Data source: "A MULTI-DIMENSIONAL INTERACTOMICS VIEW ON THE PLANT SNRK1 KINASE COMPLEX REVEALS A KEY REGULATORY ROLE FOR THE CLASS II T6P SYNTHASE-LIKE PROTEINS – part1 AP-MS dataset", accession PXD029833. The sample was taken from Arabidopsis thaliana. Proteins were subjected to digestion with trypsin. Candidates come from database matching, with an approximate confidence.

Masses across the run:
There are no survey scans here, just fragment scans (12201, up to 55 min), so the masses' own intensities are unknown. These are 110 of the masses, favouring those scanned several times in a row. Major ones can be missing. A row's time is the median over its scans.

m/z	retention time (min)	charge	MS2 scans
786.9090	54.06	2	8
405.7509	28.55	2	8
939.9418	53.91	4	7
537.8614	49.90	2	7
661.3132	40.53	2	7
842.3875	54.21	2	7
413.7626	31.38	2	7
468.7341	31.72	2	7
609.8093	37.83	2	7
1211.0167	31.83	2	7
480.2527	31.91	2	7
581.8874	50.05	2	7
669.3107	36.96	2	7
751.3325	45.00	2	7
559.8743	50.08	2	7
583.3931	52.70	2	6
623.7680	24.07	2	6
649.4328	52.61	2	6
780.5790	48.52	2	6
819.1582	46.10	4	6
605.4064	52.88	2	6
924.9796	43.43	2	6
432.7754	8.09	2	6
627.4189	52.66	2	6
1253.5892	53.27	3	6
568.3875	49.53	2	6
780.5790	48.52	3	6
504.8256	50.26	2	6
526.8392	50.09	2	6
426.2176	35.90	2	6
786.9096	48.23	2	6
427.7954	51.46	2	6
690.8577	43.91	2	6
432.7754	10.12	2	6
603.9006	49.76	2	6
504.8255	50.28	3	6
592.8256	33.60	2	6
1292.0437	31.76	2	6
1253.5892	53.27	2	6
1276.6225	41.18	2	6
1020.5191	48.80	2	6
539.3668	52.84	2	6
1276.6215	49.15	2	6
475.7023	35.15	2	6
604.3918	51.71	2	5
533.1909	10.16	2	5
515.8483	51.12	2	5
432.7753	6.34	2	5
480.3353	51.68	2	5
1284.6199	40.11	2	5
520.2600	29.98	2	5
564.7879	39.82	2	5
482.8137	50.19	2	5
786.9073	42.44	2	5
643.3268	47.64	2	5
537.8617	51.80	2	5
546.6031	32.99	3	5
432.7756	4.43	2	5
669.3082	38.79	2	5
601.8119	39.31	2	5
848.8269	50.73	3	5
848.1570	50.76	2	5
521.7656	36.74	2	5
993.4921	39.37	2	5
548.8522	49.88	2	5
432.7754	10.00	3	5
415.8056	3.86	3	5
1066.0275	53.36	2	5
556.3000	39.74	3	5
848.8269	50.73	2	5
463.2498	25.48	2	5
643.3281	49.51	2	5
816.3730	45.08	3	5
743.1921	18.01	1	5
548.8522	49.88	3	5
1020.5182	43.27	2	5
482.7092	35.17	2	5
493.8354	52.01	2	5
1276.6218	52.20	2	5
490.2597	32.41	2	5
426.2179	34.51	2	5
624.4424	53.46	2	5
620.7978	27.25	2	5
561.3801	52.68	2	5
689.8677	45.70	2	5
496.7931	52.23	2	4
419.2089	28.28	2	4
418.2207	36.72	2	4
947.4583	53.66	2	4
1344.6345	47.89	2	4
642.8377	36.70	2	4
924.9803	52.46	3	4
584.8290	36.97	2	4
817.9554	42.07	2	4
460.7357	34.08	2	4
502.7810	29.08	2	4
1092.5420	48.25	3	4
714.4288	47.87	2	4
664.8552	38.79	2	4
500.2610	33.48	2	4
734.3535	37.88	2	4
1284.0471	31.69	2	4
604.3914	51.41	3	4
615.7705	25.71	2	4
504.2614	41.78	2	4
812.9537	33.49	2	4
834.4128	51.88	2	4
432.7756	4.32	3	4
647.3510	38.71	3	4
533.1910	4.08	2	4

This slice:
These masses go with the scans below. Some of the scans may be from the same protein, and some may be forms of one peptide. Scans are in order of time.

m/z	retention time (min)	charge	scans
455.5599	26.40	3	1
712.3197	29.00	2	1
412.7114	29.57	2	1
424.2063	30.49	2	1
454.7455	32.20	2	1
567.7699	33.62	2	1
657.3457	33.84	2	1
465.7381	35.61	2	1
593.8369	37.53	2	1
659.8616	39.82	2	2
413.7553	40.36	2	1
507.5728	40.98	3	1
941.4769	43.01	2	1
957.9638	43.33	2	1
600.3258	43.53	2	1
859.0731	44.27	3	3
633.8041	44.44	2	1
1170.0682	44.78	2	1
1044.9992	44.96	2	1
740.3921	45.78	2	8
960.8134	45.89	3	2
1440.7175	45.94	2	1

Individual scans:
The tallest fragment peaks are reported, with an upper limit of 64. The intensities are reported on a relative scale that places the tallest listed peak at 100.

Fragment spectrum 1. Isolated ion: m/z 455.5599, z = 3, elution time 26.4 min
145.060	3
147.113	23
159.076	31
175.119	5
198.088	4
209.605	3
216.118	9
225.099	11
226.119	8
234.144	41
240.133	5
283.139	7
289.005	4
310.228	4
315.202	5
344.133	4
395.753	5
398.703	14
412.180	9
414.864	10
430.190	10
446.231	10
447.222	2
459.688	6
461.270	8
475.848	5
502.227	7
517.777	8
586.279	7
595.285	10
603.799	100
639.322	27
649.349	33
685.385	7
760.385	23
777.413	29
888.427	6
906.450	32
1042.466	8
What it could be: {"SAGDKEQSTNLSK": "99%"}
From: Pumilio homolog 24 (APUM24, Q9LRZ3)
Ion assignments: 147.113 (y1) | 159.076 (b2) | 198.088 (b3-H2O) | 234.144 (y2) | 430.190 (internal GDKE) | 461.270 (y4) | 517.777 (y9++) | 595.285 (y11-NH3++) | 603.799 (y11++) | 639.322 (y12++) | 649.349 (y6) | 760.385 (y7-NH3) | 777.413 (y7) | 906.450 (y8)

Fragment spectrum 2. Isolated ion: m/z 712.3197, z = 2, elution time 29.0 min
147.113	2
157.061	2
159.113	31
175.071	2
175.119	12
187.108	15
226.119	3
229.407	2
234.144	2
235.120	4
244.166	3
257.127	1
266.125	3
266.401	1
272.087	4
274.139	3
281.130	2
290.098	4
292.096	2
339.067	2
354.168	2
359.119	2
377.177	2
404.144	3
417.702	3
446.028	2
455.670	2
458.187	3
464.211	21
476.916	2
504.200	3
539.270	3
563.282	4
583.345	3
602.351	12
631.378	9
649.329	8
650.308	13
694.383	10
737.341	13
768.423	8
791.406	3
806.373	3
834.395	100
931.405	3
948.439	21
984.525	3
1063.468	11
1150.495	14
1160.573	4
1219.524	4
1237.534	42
What it could be: {"SVSSDNPSSVSSDR": "99%"}
From: Probable alpha,alpha-trehalose-phosphate synthase [UDP-forming] 7 (TPS7, Q9LMI0)
Ion assignments: 157.061 (internal SS-H2O) | 159.113 (a2) | 175.071 (internal SS) | 175.119 (y1) | 187.108 (b2) | 272.087 (internal SSD-H2O) | 274.139 (b3) | 290.098 (internal SSD) | 377.177 (y3) | 404.144 (internal SSDN) | 417.702 (y8++) | 458.187 (b5-H2O) | 464.211 (y4) | 563.282 (y5) | 650.308 (y6) | 737.341 (y7) | 834.395 (y8) | 931.405 (y9-NH3) | 948.439 (y9) | 1063.468 (y10) | 1150.495 (y11) | 1219.524 (y12-H2O) | 1237.534 (y12)

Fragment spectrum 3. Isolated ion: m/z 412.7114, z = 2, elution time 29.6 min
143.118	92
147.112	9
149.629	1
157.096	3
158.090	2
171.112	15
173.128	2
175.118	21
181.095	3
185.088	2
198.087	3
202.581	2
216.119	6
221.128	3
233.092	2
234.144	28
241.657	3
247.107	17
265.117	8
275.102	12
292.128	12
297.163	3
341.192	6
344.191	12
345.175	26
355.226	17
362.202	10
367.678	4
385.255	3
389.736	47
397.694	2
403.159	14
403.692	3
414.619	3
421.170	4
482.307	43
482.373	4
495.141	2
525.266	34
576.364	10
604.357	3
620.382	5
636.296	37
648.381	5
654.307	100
What it could be: {"GLEYQSK": "99%"}
From: Probable alpha,alpha-trehalose-phosphate synthase [UDP-forming] 7 (TPS7, Q9LMI0)
Ion assignments: 143.118 (a2) | 147.112 (y1) | 171.112 (b2) | 234.144 (y2) | 292.128 (internal YQ) | 344.191 (y3-H2O) | 345.175 (y3-NH3) | 362.202 (y3) | 403.159 (internal EYQ-H2O) | 421.170 (internal EYQ) | 525.266 (y4) | 636.296 (y5-H2O) | 654.307 (y5)

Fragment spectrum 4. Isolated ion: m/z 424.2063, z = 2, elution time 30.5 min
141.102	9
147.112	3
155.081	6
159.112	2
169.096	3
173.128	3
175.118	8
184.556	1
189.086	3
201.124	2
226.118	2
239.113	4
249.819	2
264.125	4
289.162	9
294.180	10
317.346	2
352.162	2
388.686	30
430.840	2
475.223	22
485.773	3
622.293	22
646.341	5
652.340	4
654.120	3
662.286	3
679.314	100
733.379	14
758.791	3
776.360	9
What it could be: {"APGFGENR": "99%"}
From: Chaperonin CPN60, mitochondrial (CPN60, P29197) (or a close relative)
Ion assignments: 141.102 (a2) | 155.081 (internal PG) | 169.096 (b2) | 175.118 (y1) | 226.118 (b3) | 289.162 (y2) | 388.686 (y7++) | 475.223 (y4) | 622.293 (y5) | 662.286 (y6-NH3) | 679.314 (y6) | 776.360 (y7)

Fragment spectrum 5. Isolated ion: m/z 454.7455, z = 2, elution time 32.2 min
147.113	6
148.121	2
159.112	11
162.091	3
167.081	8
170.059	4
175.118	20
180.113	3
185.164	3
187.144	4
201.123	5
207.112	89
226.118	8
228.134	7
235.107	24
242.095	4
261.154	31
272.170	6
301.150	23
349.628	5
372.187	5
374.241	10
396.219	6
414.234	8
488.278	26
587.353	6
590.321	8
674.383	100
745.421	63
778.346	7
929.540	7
What it could be: {"YASVNLNK": "99%"}
From: Uncharacterized protein (AXX17_At3g44550, A0A178V8C7)
Ion assignments: 147.113 (y1) | 207.112 (a2) | 228.134 (internal NL) | 235.107 (b2) | 261.154 (y2) | 301.150 (internal SVN) | 372.187 (internal ASVN) | 374.241 (y3) | 414.234 (internal SVNL) | 488.278 (y4) | 587.353 (y5) | 674.383 (y6) | 745.421 (y7)

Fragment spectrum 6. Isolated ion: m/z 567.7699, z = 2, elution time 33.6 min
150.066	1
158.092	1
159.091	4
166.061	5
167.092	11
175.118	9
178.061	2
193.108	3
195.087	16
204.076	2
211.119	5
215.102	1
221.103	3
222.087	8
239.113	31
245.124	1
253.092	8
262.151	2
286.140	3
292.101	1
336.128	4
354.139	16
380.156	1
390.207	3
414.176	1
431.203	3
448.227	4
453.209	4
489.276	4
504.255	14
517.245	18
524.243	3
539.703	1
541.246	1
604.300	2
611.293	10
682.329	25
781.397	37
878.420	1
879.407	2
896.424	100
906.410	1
What it could be: {"THDVAYWSR": "99%"}
From: Probable alpha,alpha-trehalose-phosphate synthase [UDP-forming] 7 (TPS7, Q9LMI0)
Ion assignments: 158.092 (y1-NH3) | 159.091 (Imm-W) | 175.118 (y1) | 211.119 (a2) | 215.102 (internal DV) | 221.103 (b2-H2O) | 239.113 (b2) | 245.124 (y2-NH3) | 253.092 (internal HD) | 262.151 (y2) | 286.140 (internal DVA) | 336.128 (b3-H2O) | 354.139 (b3) | 431.203 (y3-NH3) | 448.227 (y3) | 453.209 (b4) | 517.245 (y8++) | 524.243 (b5) | 611.293 (y4) | 682.329 (y5) | 781.397 (y6) | 878.420 (y7-H2O) | 896.424 (y7)

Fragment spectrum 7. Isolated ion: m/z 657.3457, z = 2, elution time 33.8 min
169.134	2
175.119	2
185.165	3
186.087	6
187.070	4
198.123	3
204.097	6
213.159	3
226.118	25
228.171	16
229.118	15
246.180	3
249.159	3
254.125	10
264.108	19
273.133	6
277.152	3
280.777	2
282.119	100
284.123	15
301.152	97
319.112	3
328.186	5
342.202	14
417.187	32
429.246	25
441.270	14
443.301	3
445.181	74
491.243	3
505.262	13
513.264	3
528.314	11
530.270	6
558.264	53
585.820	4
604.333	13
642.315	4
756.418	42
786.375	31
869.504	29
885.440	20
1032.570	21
What it could be: {"SGHYIVEVKPQG": "99%"}
From: Probable alpha,alpha-trehalose-phosphate synthase [UDP-forming] 7 (TPS7, Q9LMI0)
Ion assignments: 185.165 (internal IV-CO) | 186.087 (y2-H2O) | 187.070 (y2-NH3) | 198.123 (internal PQ-CO) | 204.097 (y2) | 213.159 (internal IV) | 226.118 (internal PQ) | 228.171 (internal VK) | 229.118 (internal VE) | 249.159 (internal YI-CO) | 254.125 (a3) | 264.108 (b3-H2O) | 277.152 (internal YI) | 282.119 (b3) | 284.123 (y3-NH3) | 301.152 (y3) | 328.186 (internal VEV) | 342.202 (internal IVE) | 417.187 (a4) | 429.246 (y4) | 441.270 (internal IVEV) | 445.181 (b4) | 505.262 (internal YIVE) | 528.314 (y5) | 530.270 (a5) | 558.264 (b5) | 756.418 (y7) | 786.375 (b7) | 869.504 (y8) | 885.440 (b8) | 1032.570 (y9)

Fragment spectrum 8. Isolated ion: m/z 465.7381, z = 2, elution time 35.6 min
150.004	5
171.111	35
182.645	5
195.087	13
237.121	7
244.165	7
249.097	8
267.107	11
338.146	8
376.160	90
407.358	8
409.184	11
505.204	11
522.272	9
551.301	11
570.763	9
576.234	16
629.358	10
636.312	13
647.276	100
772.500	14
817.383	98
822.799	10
What it could be: {"IGIAAEHGY": "35%", "LGIAAEHGY": "30%", "LGLAAEHGY": "30%"}
The sequence fits with Ile and with Leu.
From: Probable alpha,alpha-trehalose-phosphate synthase [UDP-forming] 7 (TPS7, Q9LMI0) (or a close relative)
Ion assignments (best match): 171.111 (b2) | 195.087 (internal HG) | 249.097 (internal EH-H2O) | 267.107 (internal EH) | 338.146 (internal AEH) | 376.160 (y3) | 409.184 (internal AAEH) | 505.204 (y4) | 576.234 (y5) | 647.276 (y6) | 817.383 (y8)

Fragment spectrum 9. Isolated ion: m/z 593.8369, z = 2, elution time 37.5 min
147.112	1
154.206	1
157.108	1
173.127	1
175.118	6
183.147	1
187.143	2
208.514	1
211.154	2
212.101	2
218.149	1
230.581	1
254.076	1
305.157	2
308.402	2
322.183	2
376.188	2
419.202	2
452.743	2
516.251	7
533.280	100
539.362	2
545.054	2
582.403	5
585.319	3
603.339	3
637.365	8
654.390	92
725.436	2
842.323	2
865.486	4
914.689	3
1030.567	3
What it could be: {"RVVALDPNFR": "99%"}
From: Probable alpha,alpha-trehalose-phosphate synthase [UDP-forming] 7 (TPS7, Q9LMI0)
Ion assignments: 157.108 (y1-H2O) | 175.118 (y1) | 212.101 (internal PN) | 305.157 (y2-NH3) | 322.183 (y2) | 419.202 (y3-NH3) | 516.251 (y4-NH3) | 533.280 (y4) | 539.362 (b5) | 585.319 (parent-NH3++) | 637.365 (b6-NH3) | 654.390 (b6) | 865.486 (b8) | 1030.567 (y9)

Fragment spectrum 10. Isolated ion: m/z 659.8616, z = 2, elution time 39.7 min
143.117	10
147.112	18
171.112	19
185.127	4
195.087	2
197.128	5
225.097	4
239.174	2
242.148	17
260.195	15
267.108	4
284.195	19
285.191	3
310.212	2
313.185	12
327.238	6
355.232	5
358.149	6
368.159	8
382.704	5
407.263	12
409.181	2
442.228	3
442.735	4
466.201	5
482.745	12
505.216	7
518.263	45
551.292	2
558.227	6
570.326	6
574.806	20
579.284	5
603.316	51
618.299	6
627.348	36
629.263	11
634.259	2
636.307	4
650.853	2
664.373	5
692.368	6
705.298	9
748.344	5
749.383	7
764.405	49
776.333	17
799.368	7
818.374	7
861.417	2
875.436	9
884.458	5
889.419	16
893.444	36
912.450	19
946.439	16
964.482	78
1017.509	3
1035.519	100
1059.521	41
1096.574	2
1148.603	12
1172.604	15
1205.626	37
What it could be: {"IGIAAEHGYFLK": "99%"}
From: Probable alpha,alpha-trehalose-phosphate synthase [UDP-forming] 7 (TPS7, Q9LMI0)
Ion assignments: 143.117 (a2) | 147.112 (y1) | 171.112 (b2) | 185.127 (internal IA) | 195.087 (internal HG) | 242.148 (internal GIA) | 260.195 (y2) | 267.108 (internal EH) | 284.195 (b3) | 313.185 (internal GIAA) | 327.238 (a4) | 355.232 (b4) | 358.149 (internal HGY) | 368.159 (internal GYF) | 382.704 (y6++) | 407.263 (y3) | 409.181 (internal AAEH) | 482.745 (y8++) | 505.216 (internal HGYF) | 518.263 (y9++) | 570.326 (y4) | 574.806 (y10++) | 603.316 (y11++) | 627.348 (y5) | 650.853 (parent-H2O++) | 664.373 (a7) | 692.368 (b7) | 749.383 (b8) | 764.405 (y6) | 875.436 (y7-H2O) | 884.458 (a9) | 893.444 (y7) | 912.450 (b9) | 964.482 (y8) | 1017.509 (y9-H2O) | 1035.519 (y9) | 1059.521 (b10) | 1148.603 (y10) | 1172.604 (b11) | 1205.626 (y11)

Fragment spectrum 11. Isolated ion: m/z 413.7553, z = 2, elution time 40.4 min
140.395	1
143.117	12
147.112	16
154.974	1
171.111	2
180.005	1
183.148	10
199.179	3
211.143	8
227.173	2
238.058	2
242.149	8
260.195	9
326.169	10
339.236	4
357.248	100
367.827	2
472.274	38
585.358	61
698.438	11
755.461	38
What it could be: {"AGIIDPLK": "99%"}
From: Chaperonin CPN60, mitochondrial (CPN60, P29197) (or a close relative)
Ion assignments: 143.117 (internal GI-CO) | 147.112 (y1) | 171.111 (internal GI) | 183.148 (internal PL-CO) | 199.179 (internal II-CO) | 211.143 (internal PL) | 227.173 (internal II) | 242.149 (b3) | 260.195 (y2) | 326.169 (internal IDP) | 339.236 (y3-H2O) | 357.248 (y3) | 472.274 (y4) | 585.358 (y5) | 698.438 (y6) | 755.461 (y7)

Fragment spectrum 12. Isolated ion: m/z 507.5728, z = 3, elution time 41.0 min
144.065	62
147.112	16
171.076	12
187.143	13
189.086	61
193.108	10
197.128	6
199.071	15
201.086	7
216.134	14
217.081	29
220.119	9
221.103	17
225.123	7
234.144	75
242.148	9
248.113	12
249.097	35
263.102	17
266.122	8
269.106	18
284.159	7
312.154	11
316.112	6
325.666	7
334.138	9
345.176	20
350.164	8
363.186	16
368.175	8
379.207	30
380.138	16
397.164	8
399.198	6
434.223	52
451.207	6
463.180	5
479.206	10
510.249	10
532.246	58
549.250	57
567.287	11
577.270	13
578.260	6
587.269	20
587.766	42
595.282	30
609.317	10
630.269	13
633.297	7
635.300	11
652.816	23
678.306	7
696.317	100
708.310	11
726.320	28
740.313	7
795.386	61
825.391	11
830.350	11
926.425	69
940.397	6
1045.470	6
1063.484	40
What it could be: {"DTLQHMVFDAESK": "99%"}
From: AT3G21215 protein (At3g21215, Q9ASW4)
Ion assignments: 147.112 (y1) | 189.086 (a2) | 199.071 (b2-H2O) | 201.086 (internal AE) | 216.134 (y2-H2O) | 217.081 (b2) | 234.144 (y2) | 242.148 (internal LQ) | 263.102 (internal FD) | 266.122 (y5-H2O++) | 269.106 (internal HM) | 312.154 (b3-H2O) | 316.112 (internal DAE) | 334.138 (internal FDA) | 345.176 (y3-H2O) | 363.186 (y3) | 368.175 (internal HMV) | 379.207 (internal LQH) | 397.164 (internal QHM) | 434.223 (y4) | 463.180 (internal FDAE) | 510.249 (internal LQHM) | 532.246 (y9++) | 549.250 (y5) | 567.287 (a5) | 577.270 (b5-H2O) | 578.260 (b5-NH3) | 587.269 (y10-H2O++) | 587.766 (y10-NH3++) | 595.282 (b5) | 652.816 (y11++) | 678.306 (y6-H2O) | 696.317 (y6) | 708.310 (b6-H2O) | 726.320 (b6) | 795.386 (y7) | 825.391 (b7) | 926.425 (y8) | 1045.470 (y9-H2O) | 1063.484 (y9)

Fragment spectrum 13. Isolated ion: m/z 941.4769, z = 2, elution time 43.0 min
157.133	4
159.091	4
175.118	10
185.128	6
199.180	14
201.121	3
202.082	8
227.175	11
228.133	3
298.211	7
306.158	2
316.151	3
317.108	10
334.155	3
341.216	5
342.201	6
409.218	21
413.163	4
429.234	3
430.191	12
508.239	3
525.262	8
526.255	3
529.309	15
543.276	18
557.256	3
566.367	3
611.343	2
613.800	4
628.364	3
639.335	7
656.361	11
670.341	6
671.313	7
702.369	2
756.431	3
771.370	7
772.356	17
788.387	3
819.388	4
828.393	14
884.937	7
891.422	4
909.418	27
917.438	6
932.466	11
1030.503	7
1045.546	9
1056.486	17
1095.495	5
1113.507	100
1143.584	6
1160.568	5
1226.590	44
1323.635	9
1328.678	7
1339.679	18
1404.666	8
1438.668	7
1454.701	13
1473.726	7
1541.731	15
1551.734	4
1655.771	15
What it could be: {"LLNSDLIGFHTFDYAR": "99%"}
From: Probable alpha,alpha-trehalose-phosphate synthase [UDP-forming] 7 (TPS7, Q9LMI0) (or a close relative)
Ion assignments: 175.118 (y1) | 199.180 (a2) | 202.082 (internal NS) | 227.175 (b2) | 228.133 (internal LN) | 316.151 (internal SDL) | 317.108 (internal NSD) | 341.216 (b3) | 342.201 (internal DLI) | 409.218 (y3) | 429.234 (internal SDLI) | 430.191 (internal LNSD) | 525.262 (b5-H2O) | 543.276 (b5) | 557.256 (y9++) | 613.800 (y10++) | 628.364 (a6) | 639.335 (b6-NH3) | 656.361 (b6) | 670.341 (y11++) | 671.313 (y5) | 771.370 (y13++) | 772.356 (y6) | 819.388 (y14-H2O++) | 828.393 (y14++) | 884.937 (y15++) | 909.418 (y7) | 932.466 (parent-H2O++) | 1056.486 (y8) | 1095.495 (y9-H2O) | 1113.507 (y9) | 1226.590 (y10) | 1339.679 (y11) | 1454.701 (y12) | 1473.726 (b13) | 1541.731 (y13) | 1655.771 (y14)

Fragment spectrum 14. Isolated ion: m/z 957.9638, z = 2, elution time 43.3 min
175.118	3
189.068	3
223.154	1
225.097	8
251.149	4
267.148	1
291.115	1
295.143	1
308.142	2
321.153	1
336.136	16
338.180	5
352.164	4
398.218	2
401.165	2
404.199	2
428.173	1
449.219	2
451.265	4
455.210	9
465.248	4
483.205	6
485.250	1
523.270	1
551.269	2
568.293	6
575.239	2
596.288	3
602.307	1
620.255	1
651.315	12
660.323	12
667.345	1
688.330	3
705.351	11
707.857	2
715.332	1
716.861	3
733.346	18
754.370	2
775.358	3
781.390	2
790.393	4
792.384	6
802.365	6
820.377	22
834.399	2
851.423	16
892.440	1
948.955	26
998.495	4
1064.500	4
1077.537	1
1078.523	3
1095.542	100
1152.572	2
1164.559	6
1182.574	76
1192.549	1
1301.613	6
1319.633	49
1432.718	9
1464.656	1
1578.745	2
What it could be: {"MGFFLHSPFPSSEIYR": "99%"}
From: Probable alpha,alpha-trehalose-phosphate synthase [UDP-forming] 7 (TPS7, Q9LMI0)
Ion assignments: 175.118 (y1) | 189.068 (b2) | 223.154 (internal LH-CO) | 225.097 (internal HS) | 251.149 (internal LH) | 267.148 (internal FF-CO) | 295.143 (internal FF) | 308.142 (a3) | 321.153 (y2-NH3) | 336.136 (b3) | 338.180 (y2) | 352.164 (internal GFF) | 398.218 (internal FLH) | 401.165 (internal PSSE) | 451.265 (y3) | 455.210 (a4) | 465.248 (internal GFFL) | 483.205 (b4) | 485.250 (internal FLHS) | 568.293 (a5) | 596.288 (b5) | 651.315 (y11-H2O++) | 660.323 (y11++) | 667.345 (y5) | 705.351 (a6) | 707.857 (y12-H2O++) | 715.332 (b6-H2O) | 716.861 (y12++) | 733.346 (b6) | 754.370 (y6) | 781.390 (y13-H2O++) | 790.393 (y13++) | 792.384 (a7) | 802.365 (b7-H2O) | 820.377 (b7) | 834.399 (y7-NH3) | 851.423 (y7) | 892.440 (y15++) | 948.955 (parent-H2O++) | 998.495 (y8) | 1064.500 (b9) | 1077.537 (y9-H2O) | 1078.523 (y9-NH3) | 1095.542 (y9) | 1164.559 (y10-H2O) | 1182.574 (y10) | 1301.613 (y11-H2O) | 1319.633 (y11) | 1432.718 (y12) | 1464.656 (b13)

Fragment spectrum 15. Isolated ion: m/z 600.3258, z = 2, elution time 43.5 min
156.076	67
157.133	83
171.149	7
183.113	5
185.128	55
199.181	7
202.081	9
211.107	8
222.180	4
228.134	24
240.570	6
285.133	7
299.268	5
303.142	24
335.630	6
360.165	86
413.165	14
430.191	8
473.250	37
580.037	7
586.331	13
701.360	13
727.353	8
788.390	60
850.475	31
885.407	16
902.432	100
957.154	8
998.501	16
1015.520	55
What it could be: {"ALLNSDLIGFH": "99%"}
From: Probable alpha,alpha-trehalose-phosphate synthase [UDP-forming] 7 (TPS7, Q9LMI0) (or a close relative)
Ion assignments: 156.076 (y1) | 157.133 (a2) | 185.128 (b2) | 202.081 (internal NS) | 228.134 (internal LN) | 285.133 (y2-H2O) | 303.142 (y2) | 360.165 (y3) | 430.191 (internal LNSD) | 473.250 (y4) | 586.331 (y5) | 701.360 (y6) | 788.390 (y7) | 885.407 (y8-NH3) | 902.432 (y8) | 1015.520 (y9)

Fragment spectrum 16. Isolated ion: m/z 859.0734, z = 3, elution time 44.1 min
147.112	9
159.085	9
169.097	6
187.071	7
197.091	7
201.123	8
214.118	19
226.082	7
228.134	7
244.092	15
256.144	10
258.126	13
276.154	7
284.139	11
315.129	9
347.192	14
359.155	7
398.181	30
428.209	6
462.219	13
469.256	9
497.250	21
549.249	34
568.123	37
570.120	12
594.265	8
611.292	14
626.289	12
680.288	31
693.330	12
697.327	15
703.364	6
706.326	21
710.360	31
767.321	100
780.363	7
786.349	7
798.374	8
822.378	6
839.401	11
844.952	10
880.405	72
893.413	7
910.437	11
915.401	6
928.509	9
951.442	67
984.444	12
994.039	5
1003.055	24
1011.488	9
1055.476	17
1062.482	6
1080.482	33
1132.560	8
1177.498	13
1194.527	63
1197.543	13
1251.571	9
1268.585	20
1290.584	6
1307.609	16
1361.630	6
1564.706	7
What it could be: {"VNPWNVEATGEALNEALSMSDAEK": "99%"}
From: Probable alpha,alpha-trehalose-phosphate synthase [UDP-forming] 7 (TPS7, Q9LMI0)
Ion assignments: 147.112 (y1) | 187.071 (internal GE) | 197.091 (b2-NH3) | 201.123 (internal LS) | 214.118 (b2) | 226.082 (internal NE-H2O) | 228.134 (internal LN) | 244.092 (internal NE) | 256.144 (internal PW-CO) | 276.154 (y2) | 284.139 (internal PW) | 315.129 (internal NEA) | 347.192 (y3) | 359.155 (internal EATG) | 398.181 (internal NPW) | 428.209 (internal EALN) | 462.219 (y4) | 469.256 (a4) | 497.250 (b4) | 549.249 (y5) | 594.265 (b5-NH3) | 611.292 (b5) | 626.289 (internal PWNVE) | 680.288 (y6) | 693.330 (b6-NH3) | 697.327 (internal PWNVEA) | 710.360 (b6) | 767.321 (y7) | 822.378 (b7-NH3) | 839.401 (b7) | 880.405 (y8) | 893.413 (b8-NH3) | 910.437 (b8) | 951.442 (y9) | 1011.488 (b9) | 1062.482 (y10-H2O) | 1080.482 (y10) | 1177.498 (y11-NH3) | 1194.527 (y11) | 1197.543 (b11) | 1268.585 (b12) | 1290.584 (y12-NH3) | 1307.609 (y12) | 1361.630 (y13-NH3) | 1564.706 (y15)

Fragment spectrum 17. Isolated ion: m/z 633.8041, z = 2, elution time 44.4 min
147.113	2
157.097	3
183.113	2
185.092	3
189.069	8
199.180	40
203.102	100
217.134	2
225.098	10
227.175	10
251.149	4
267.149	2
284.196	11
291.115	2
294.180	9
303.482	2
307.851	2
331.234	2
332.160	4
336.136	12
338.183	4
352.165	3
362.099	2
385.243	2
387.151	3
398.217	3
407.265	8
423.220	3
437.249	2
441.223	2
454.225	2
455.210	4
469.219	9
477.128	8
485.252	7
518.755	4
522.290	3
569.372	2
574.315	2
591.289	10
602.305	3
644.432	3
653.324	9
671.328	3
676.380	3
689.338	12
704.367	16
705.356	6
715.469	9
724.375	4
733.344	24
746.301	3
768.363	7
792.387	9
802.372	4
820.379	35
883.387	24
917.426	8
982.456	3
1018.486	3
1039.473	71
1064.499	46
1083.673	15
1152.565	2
Against scan 14, this peptide measures about 648.32 Da lighter. Shared peaks include scan 14's b2, b3, b6, b7 and b9. Moved by the same mass: that scan's y7 to 203.102 (y2 here).
What it could be: {"MGFFLHSPFPS": "99%"}
From: Probable alpha,alpha-trehalose-phosphate synthase [UDP-forming] 7 (TPS7, Q9LMI0)
Ion assignments: 185.092 (y2-H2O) | 189.069 (b2) | 203.102 (y2) | 332.160 (y3-H2O) | 336.136 (b3) | 338.183 (internal LHS) | 352.165 (internal GFF) | 398.217 (internal FLH) | 469.219 (internal HSPF) | 485.252 (internal FLHS) | 705.356 (a6) | 733.344 (b6) | 792.387 (a7) | 802.372 (b7-H2O) | 820.379 (b7) | 917.426 (b8) | 1064.499 (b9)

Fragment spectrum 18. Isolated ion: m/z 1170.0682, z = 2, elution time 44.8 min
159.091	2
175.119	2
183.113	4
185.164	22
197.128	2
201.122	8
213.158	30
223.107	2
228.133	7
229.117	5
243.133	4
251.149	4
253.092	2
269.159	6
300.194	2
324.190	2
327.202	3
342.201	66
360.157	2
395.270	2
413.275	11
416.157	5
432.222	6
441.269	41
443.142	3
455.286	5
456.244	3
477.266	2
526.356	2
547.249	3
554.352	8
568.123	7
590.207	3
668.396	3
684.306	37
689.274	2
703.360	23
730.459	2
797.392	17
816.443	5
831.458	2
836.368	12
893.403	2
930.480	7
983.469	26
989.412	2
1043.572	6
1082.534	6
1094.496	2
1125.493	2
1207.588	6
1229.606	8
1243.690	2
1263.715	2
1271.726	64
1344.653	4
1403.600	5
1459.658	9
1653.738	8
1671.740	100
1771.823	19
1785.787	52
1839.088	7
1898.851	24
What it could be: {"VIEVINPDDDFVWIHDYHL": "99%"}
From: Probable alpha,alpha-trehalose-phosphate synthase [UDP-forming] 7 (TPS7, Q9LMI0)
Ion assignments: 159.091 (Imm-W) | 185.164 (a2) | 201.122 (internal EV-CO) | 213.158 (b2) | 228.133 (internal IN) | 229.117 (internal EV) | 243.133 (internal IE) | 251.149 (y2-H2O) | 253.092 (internal HD) | 269.159 (y2) | 324.190 (b3-H2O) | 327.202 (internal VIN) | 342.201 (b3) | 413.275 (a4) | 416.157 (internal HDY) | 432.222 (y3) | 441.269 (b4) | 443.142 (internal PDDD) | 455.286 (internal IEVI) | 456.244 (internal EVIN) | 526.356 (a5) | 547.249 (y4) | 554.352 (b5) | 590.207 (internal PDDDF) | 668.396 (b6) | 684.306 (y5) | 689.274 (internal PDDDFV) | 797.392 (y6) | 836.368 (y13++) | 893.403 (y14++) | 983.469 (y7) | 1082.534 (y8) | 1229.606 (y9) | 1459.658 (y11) | 1653.738 (y13-H2O) | 1671.740 (y13) | 1785.787 (y14) | 1898.851 (y15)

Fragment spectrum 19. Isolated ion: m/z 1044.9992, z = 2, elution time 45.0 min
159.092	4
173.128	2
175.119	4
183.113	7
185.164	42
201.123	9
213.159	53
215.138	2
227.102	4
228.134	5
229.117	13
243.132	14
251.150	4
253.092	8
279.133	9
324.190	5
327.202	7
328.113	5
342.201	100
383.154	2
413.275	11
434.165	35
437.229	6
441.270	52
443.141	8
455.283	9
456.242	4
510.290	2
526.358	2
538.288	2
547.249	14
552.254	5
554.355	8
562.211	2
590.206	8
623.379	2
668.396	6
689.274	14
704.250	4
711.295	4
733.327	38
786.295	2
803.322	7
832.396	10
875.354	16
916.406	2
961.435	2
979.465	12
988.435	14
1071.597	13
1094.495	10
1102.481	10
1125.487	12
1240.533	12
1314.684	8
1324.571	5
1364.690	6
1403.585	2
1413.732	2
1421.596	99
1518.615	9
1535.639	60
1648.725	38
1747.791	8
Against scan 18, the neutral mass is about 250.14 Da lighter. Recurring here: scan 18's b2, b3, b4, b5 and b6. Shifted by that mass: that scan's y5 to 434.165 (y3 here), y6 to 547.249 (y4 here), y7 to 733.327 (y5 here), y8 to 832.396 (y6 here), y9 to 979.465 (y7 here).
What it could be: {"VIEVINPDDDFVWIHDY": "99%"}
From: Probable alpha,alpha-trehalose-phosphate synthase [UDP-forming] 7 (TPS7, Q9LMI0)
Ion assignments: 159.092 (Imm-W) | 185.164 (a2) | 201.123 (internal EV-CO) | 213.159 (b2) | 215.138 (internal IE-CO) | 228.134 (internal IN) | 229.117 (internal EV) | 243.132 (internal IE) | 251.150 (internal IH) | 253.092 (internal HD) | 324.190 (b3-H2O) | 327.202 (internal VIN) | 328.113 (internal PDD) | 342.201 (b3) | 413.275 (a4) | 434.165 (y3) | 437.229 (internal WIH) | 441.270 (b4) | 443.141 (internal PDDD) | 455.283 (internal IEVI) | 456.242 (internal EVIN) | 526.358 (a5) | 547.249 (y4) | 552.254 (internal WIHD) | 554.355 (b5) | 590.206 (internal PDDDF) | 668.396 (b6) | 689.274 (internal PDDDFV) | 733.327 (y5) | 832.396 (y6) | 979.465 (y7) | 1094.495 (y8) | 1403.585 (y11-H2O) | 1421.596 (y11) | 1518.615 (y12-NH3) | 1535.639 (y12) | 1648.725 (y13) | 1747.791 (y14)

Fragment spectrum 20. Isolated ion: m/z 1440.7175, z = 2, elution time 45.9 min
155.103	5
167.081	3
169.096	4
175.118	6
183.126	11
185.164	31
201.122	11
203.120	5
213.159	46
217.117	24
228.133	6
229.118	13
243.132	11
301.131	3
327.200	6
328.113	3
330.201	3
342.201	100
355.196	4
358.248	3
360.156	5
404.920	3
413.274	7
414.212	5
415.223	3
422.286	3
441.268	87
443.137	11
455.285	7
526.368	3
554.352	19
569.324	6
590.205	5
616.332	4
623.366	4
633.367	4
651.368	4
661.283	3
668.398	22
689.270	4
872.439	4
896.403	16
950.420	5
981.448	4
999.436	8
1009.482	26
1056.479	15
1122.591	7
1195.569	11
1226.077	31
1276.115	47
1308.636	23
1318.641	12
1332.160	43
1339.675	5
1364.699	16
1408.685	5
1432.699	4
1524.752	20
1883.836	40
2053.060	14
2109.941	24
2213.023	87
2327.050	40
Against scan 18, the neutral mass is about 541.30 Da heavier. Recurring here: scan 18's b2, b3, b4, b5 and b6. Shifted by that mass: that scan's y7 to 1524.752 (y12 here), y13 to 2213.023 (y18 here), y14 to 2327.050 (y19 here).
What it could be: {"VIEVINPDDDFVWIHDYHLMVLPT": "90%"}
From: Probable alpha,alpha-trehalose-phosphate synthase [UDP-forming] 7 (TPS7, Q9LMI0)
Ion assignments: 185.164 (a2) | 201.122 (internal EV-CO) | 213.159 (b2) | 217.117 (y2) | 228.133 (internal IN) | 229.118 (internal EV) | 243.132 (internal IE) | 327.200 (internal VIN) | 328.113 (internal PDD) | 330.201 (y3) | 342.201 (b3) | 413.274 (a4) | 414.212 (internal YHL) | 441.268 (b4) | 443.137 (internal PDDD) | 455.285 (internal IEVI) | 554.352 (b5) | 590.205 (internal PDDDF) | 651.368 (b6-NH3) | 668.398 (b6) | 689.270 (internal PDDDFV) | 1276.115 (b21++) | 1524.752 (y12) | 2213.023 (y18) | 2327.050 (y19)

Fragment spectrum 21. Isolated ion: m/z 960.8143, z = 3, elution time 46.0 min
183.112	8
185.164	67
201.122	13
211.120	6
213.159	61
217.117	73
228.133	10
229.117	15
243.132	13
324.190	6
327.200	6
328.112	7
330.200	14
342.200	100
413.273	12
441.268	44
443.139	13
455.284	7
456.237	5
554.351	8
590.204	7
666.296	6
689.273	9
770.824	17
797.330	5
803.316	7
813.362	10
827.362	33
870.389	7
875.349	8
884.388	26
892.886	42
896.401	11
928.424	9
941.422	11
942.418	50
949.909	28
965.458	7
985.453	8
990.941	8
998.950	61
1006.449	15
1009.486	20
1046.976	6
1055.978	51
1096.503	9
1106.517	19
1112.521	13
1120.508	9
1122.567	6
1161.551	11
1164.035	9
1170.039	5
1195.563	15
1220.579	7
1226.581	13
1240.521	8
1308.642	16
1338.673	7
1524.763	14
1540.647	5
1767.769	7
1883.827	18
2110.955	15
The same neutral mass as scan 20, in a different charge state and at about the same time. Recurring here: that scan's b2, b3, b4, b5, y2, y3 and y12.
What it could be: {"VIEVINPDDDFVWIHDYHLMVLPT": "90%"}
From: Probable alpha,alpha-trehalose-phosphate synthase [UDP-forming] 7 (TPS7, Q9LMI0)
Ion assignments: 185.164 (a2) | 213.159 (b2) | 217.117 (y2) | 324.190 (b3-H2O) | 327.200 (internal VIN) | 328.112 (internal PDD) | 330.200 (y3) | 342.200 (b3) | 413.273 (a4) | 441.268 (b4) | 443.139 (internal PDDD) | 455.284 (internal IEVI) | 554.351 (b5) | 590.204 (internal PDDDF) | 689.273 (internal PDDDFV) | 1164.035 (y19++) | 1220.579 (y20++) | 1226.581 (b20++) | 1338.673 (y11) | 1524.763 (y12)

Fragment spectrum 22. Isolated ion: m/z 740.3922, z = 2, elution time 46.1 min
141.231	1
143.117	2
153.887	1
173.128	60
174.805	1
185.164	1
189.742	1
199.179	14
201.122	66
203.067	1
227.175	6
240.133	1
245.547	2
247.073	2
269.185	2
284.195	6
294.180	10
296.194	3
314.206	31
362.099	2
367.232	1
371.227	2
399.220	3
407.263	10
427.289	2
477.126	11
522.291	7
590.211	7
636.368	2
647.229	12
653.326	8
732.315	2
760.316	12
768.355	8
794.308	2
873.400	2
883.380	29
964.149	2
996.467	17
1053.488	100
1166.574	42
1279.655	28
What it could be: {"TVLLGIDDMDIFK": "99%"}
From: Probable alpha,alpha-trehalose-phosphate synthase [UDP-forming] 7 (TPS7, Q9LMI0)
Ion assignments: 173.128 (a2) | 199.179 (internal LL-CO) | 201.122 (b2) | 227.175 (internal LL) | 247.073 (internal DM) | 284.195 (internal LLG) | 294.180 (y2) | 296.194 (b3-H2O) | 314.206 (b3) | 362.099 (internal DDM) | 399.220 (internal LGID) | 407.263 (y3) | 427.289 (b4) | 477.126 (internal DDMD) | 522.291 (y4) | 653.326 (y5) | 768.355 (y6) | 883.380 (y7) | 996.467 (y8) | 1053.488 (y9) | 1166.574 (y10) | 1279.655 (y11)

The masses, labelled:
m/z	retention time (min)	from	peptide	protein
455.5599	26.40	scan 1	SAGDKEQSTNLSK	APUM24
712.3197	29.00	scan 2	SVSSDNPSSVSSDR	TPS7
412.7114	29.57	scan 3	GLEYQSK	TPS7
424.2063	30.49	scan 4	APGFGENR	CPN60 (or a close relative)
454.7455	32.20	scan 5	YASVNLNK	Uncharacterized protein (A0A178V8C7)
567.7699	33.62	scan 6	THDVAYWSR	TPS7
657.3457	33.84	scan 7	SGHYIVEVKPQG	TPS7
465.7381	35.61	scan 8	IGIAAEHGY (I or L uncertain)	TPS7 (or a close relative)
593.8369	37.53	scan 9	RVVALDPNFR	TPS7
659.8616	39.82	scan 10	IGIAAEHGYFLK	TPS7
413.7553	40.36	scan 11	AGIIDPLK	CPN60 (or a close relative)
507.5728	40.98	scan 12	DTLQHMVFDAESK	AT3G21215 protein (Q9ASW4)
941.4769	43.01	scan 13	LLNSDLIGFHTFDYAR	TPS7 (or a close relative)
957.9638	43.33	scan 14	MGFFLHSPFPSSEIYR	TPS7
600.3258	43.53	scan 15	ALLNSDLIGFH	TPS7 (or a close relative)
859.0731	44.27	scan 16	VNPWNVEATGEALNEALSMSDAEK	TPS7
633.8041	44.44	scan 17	MGFFLHSPFPS	TPS7
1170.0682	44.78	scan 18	VIEVINPDDDFVWIHDYHL	TPS7
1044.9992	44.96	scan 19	VIEVINPDDDFVWIHDY	TPS7
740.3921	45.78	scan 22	TVLLGIDDMDIFK	TPS7
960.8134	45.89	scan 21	VIEVINPDDDFVWIHDYHLMVLPT	TPS7
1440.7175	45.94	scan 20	VIEVINPDDDFVWIHDYHLMVLPT	TPS7

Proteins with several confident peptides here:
- Scans 2, 3, 6, 7, 8, 9, 10, 13, 14, 15, 16, 17, 18, 19, 20, 21 and 22: 16 peptides of Probable alpha,alpha-trehalose-phosphate synthase [UDP-forming] 7 (TPS7, Q9LMI0). These scans cover residues 47-60, 189-212, 223-238, 249-265, 276-282, 333-345, 488-511, 524-532, 560-569, 646-657 and 738-749 of its 851 residues. 3 of the peptides could also come from a close relative.
- Scans 4 and 11: 2 peptides of Chaperonin CPN60, mitochondrial (CPN60, P29197). These scans cover residues 308-315 and 522-529 of its 577 residues. Each could also come from a close relative.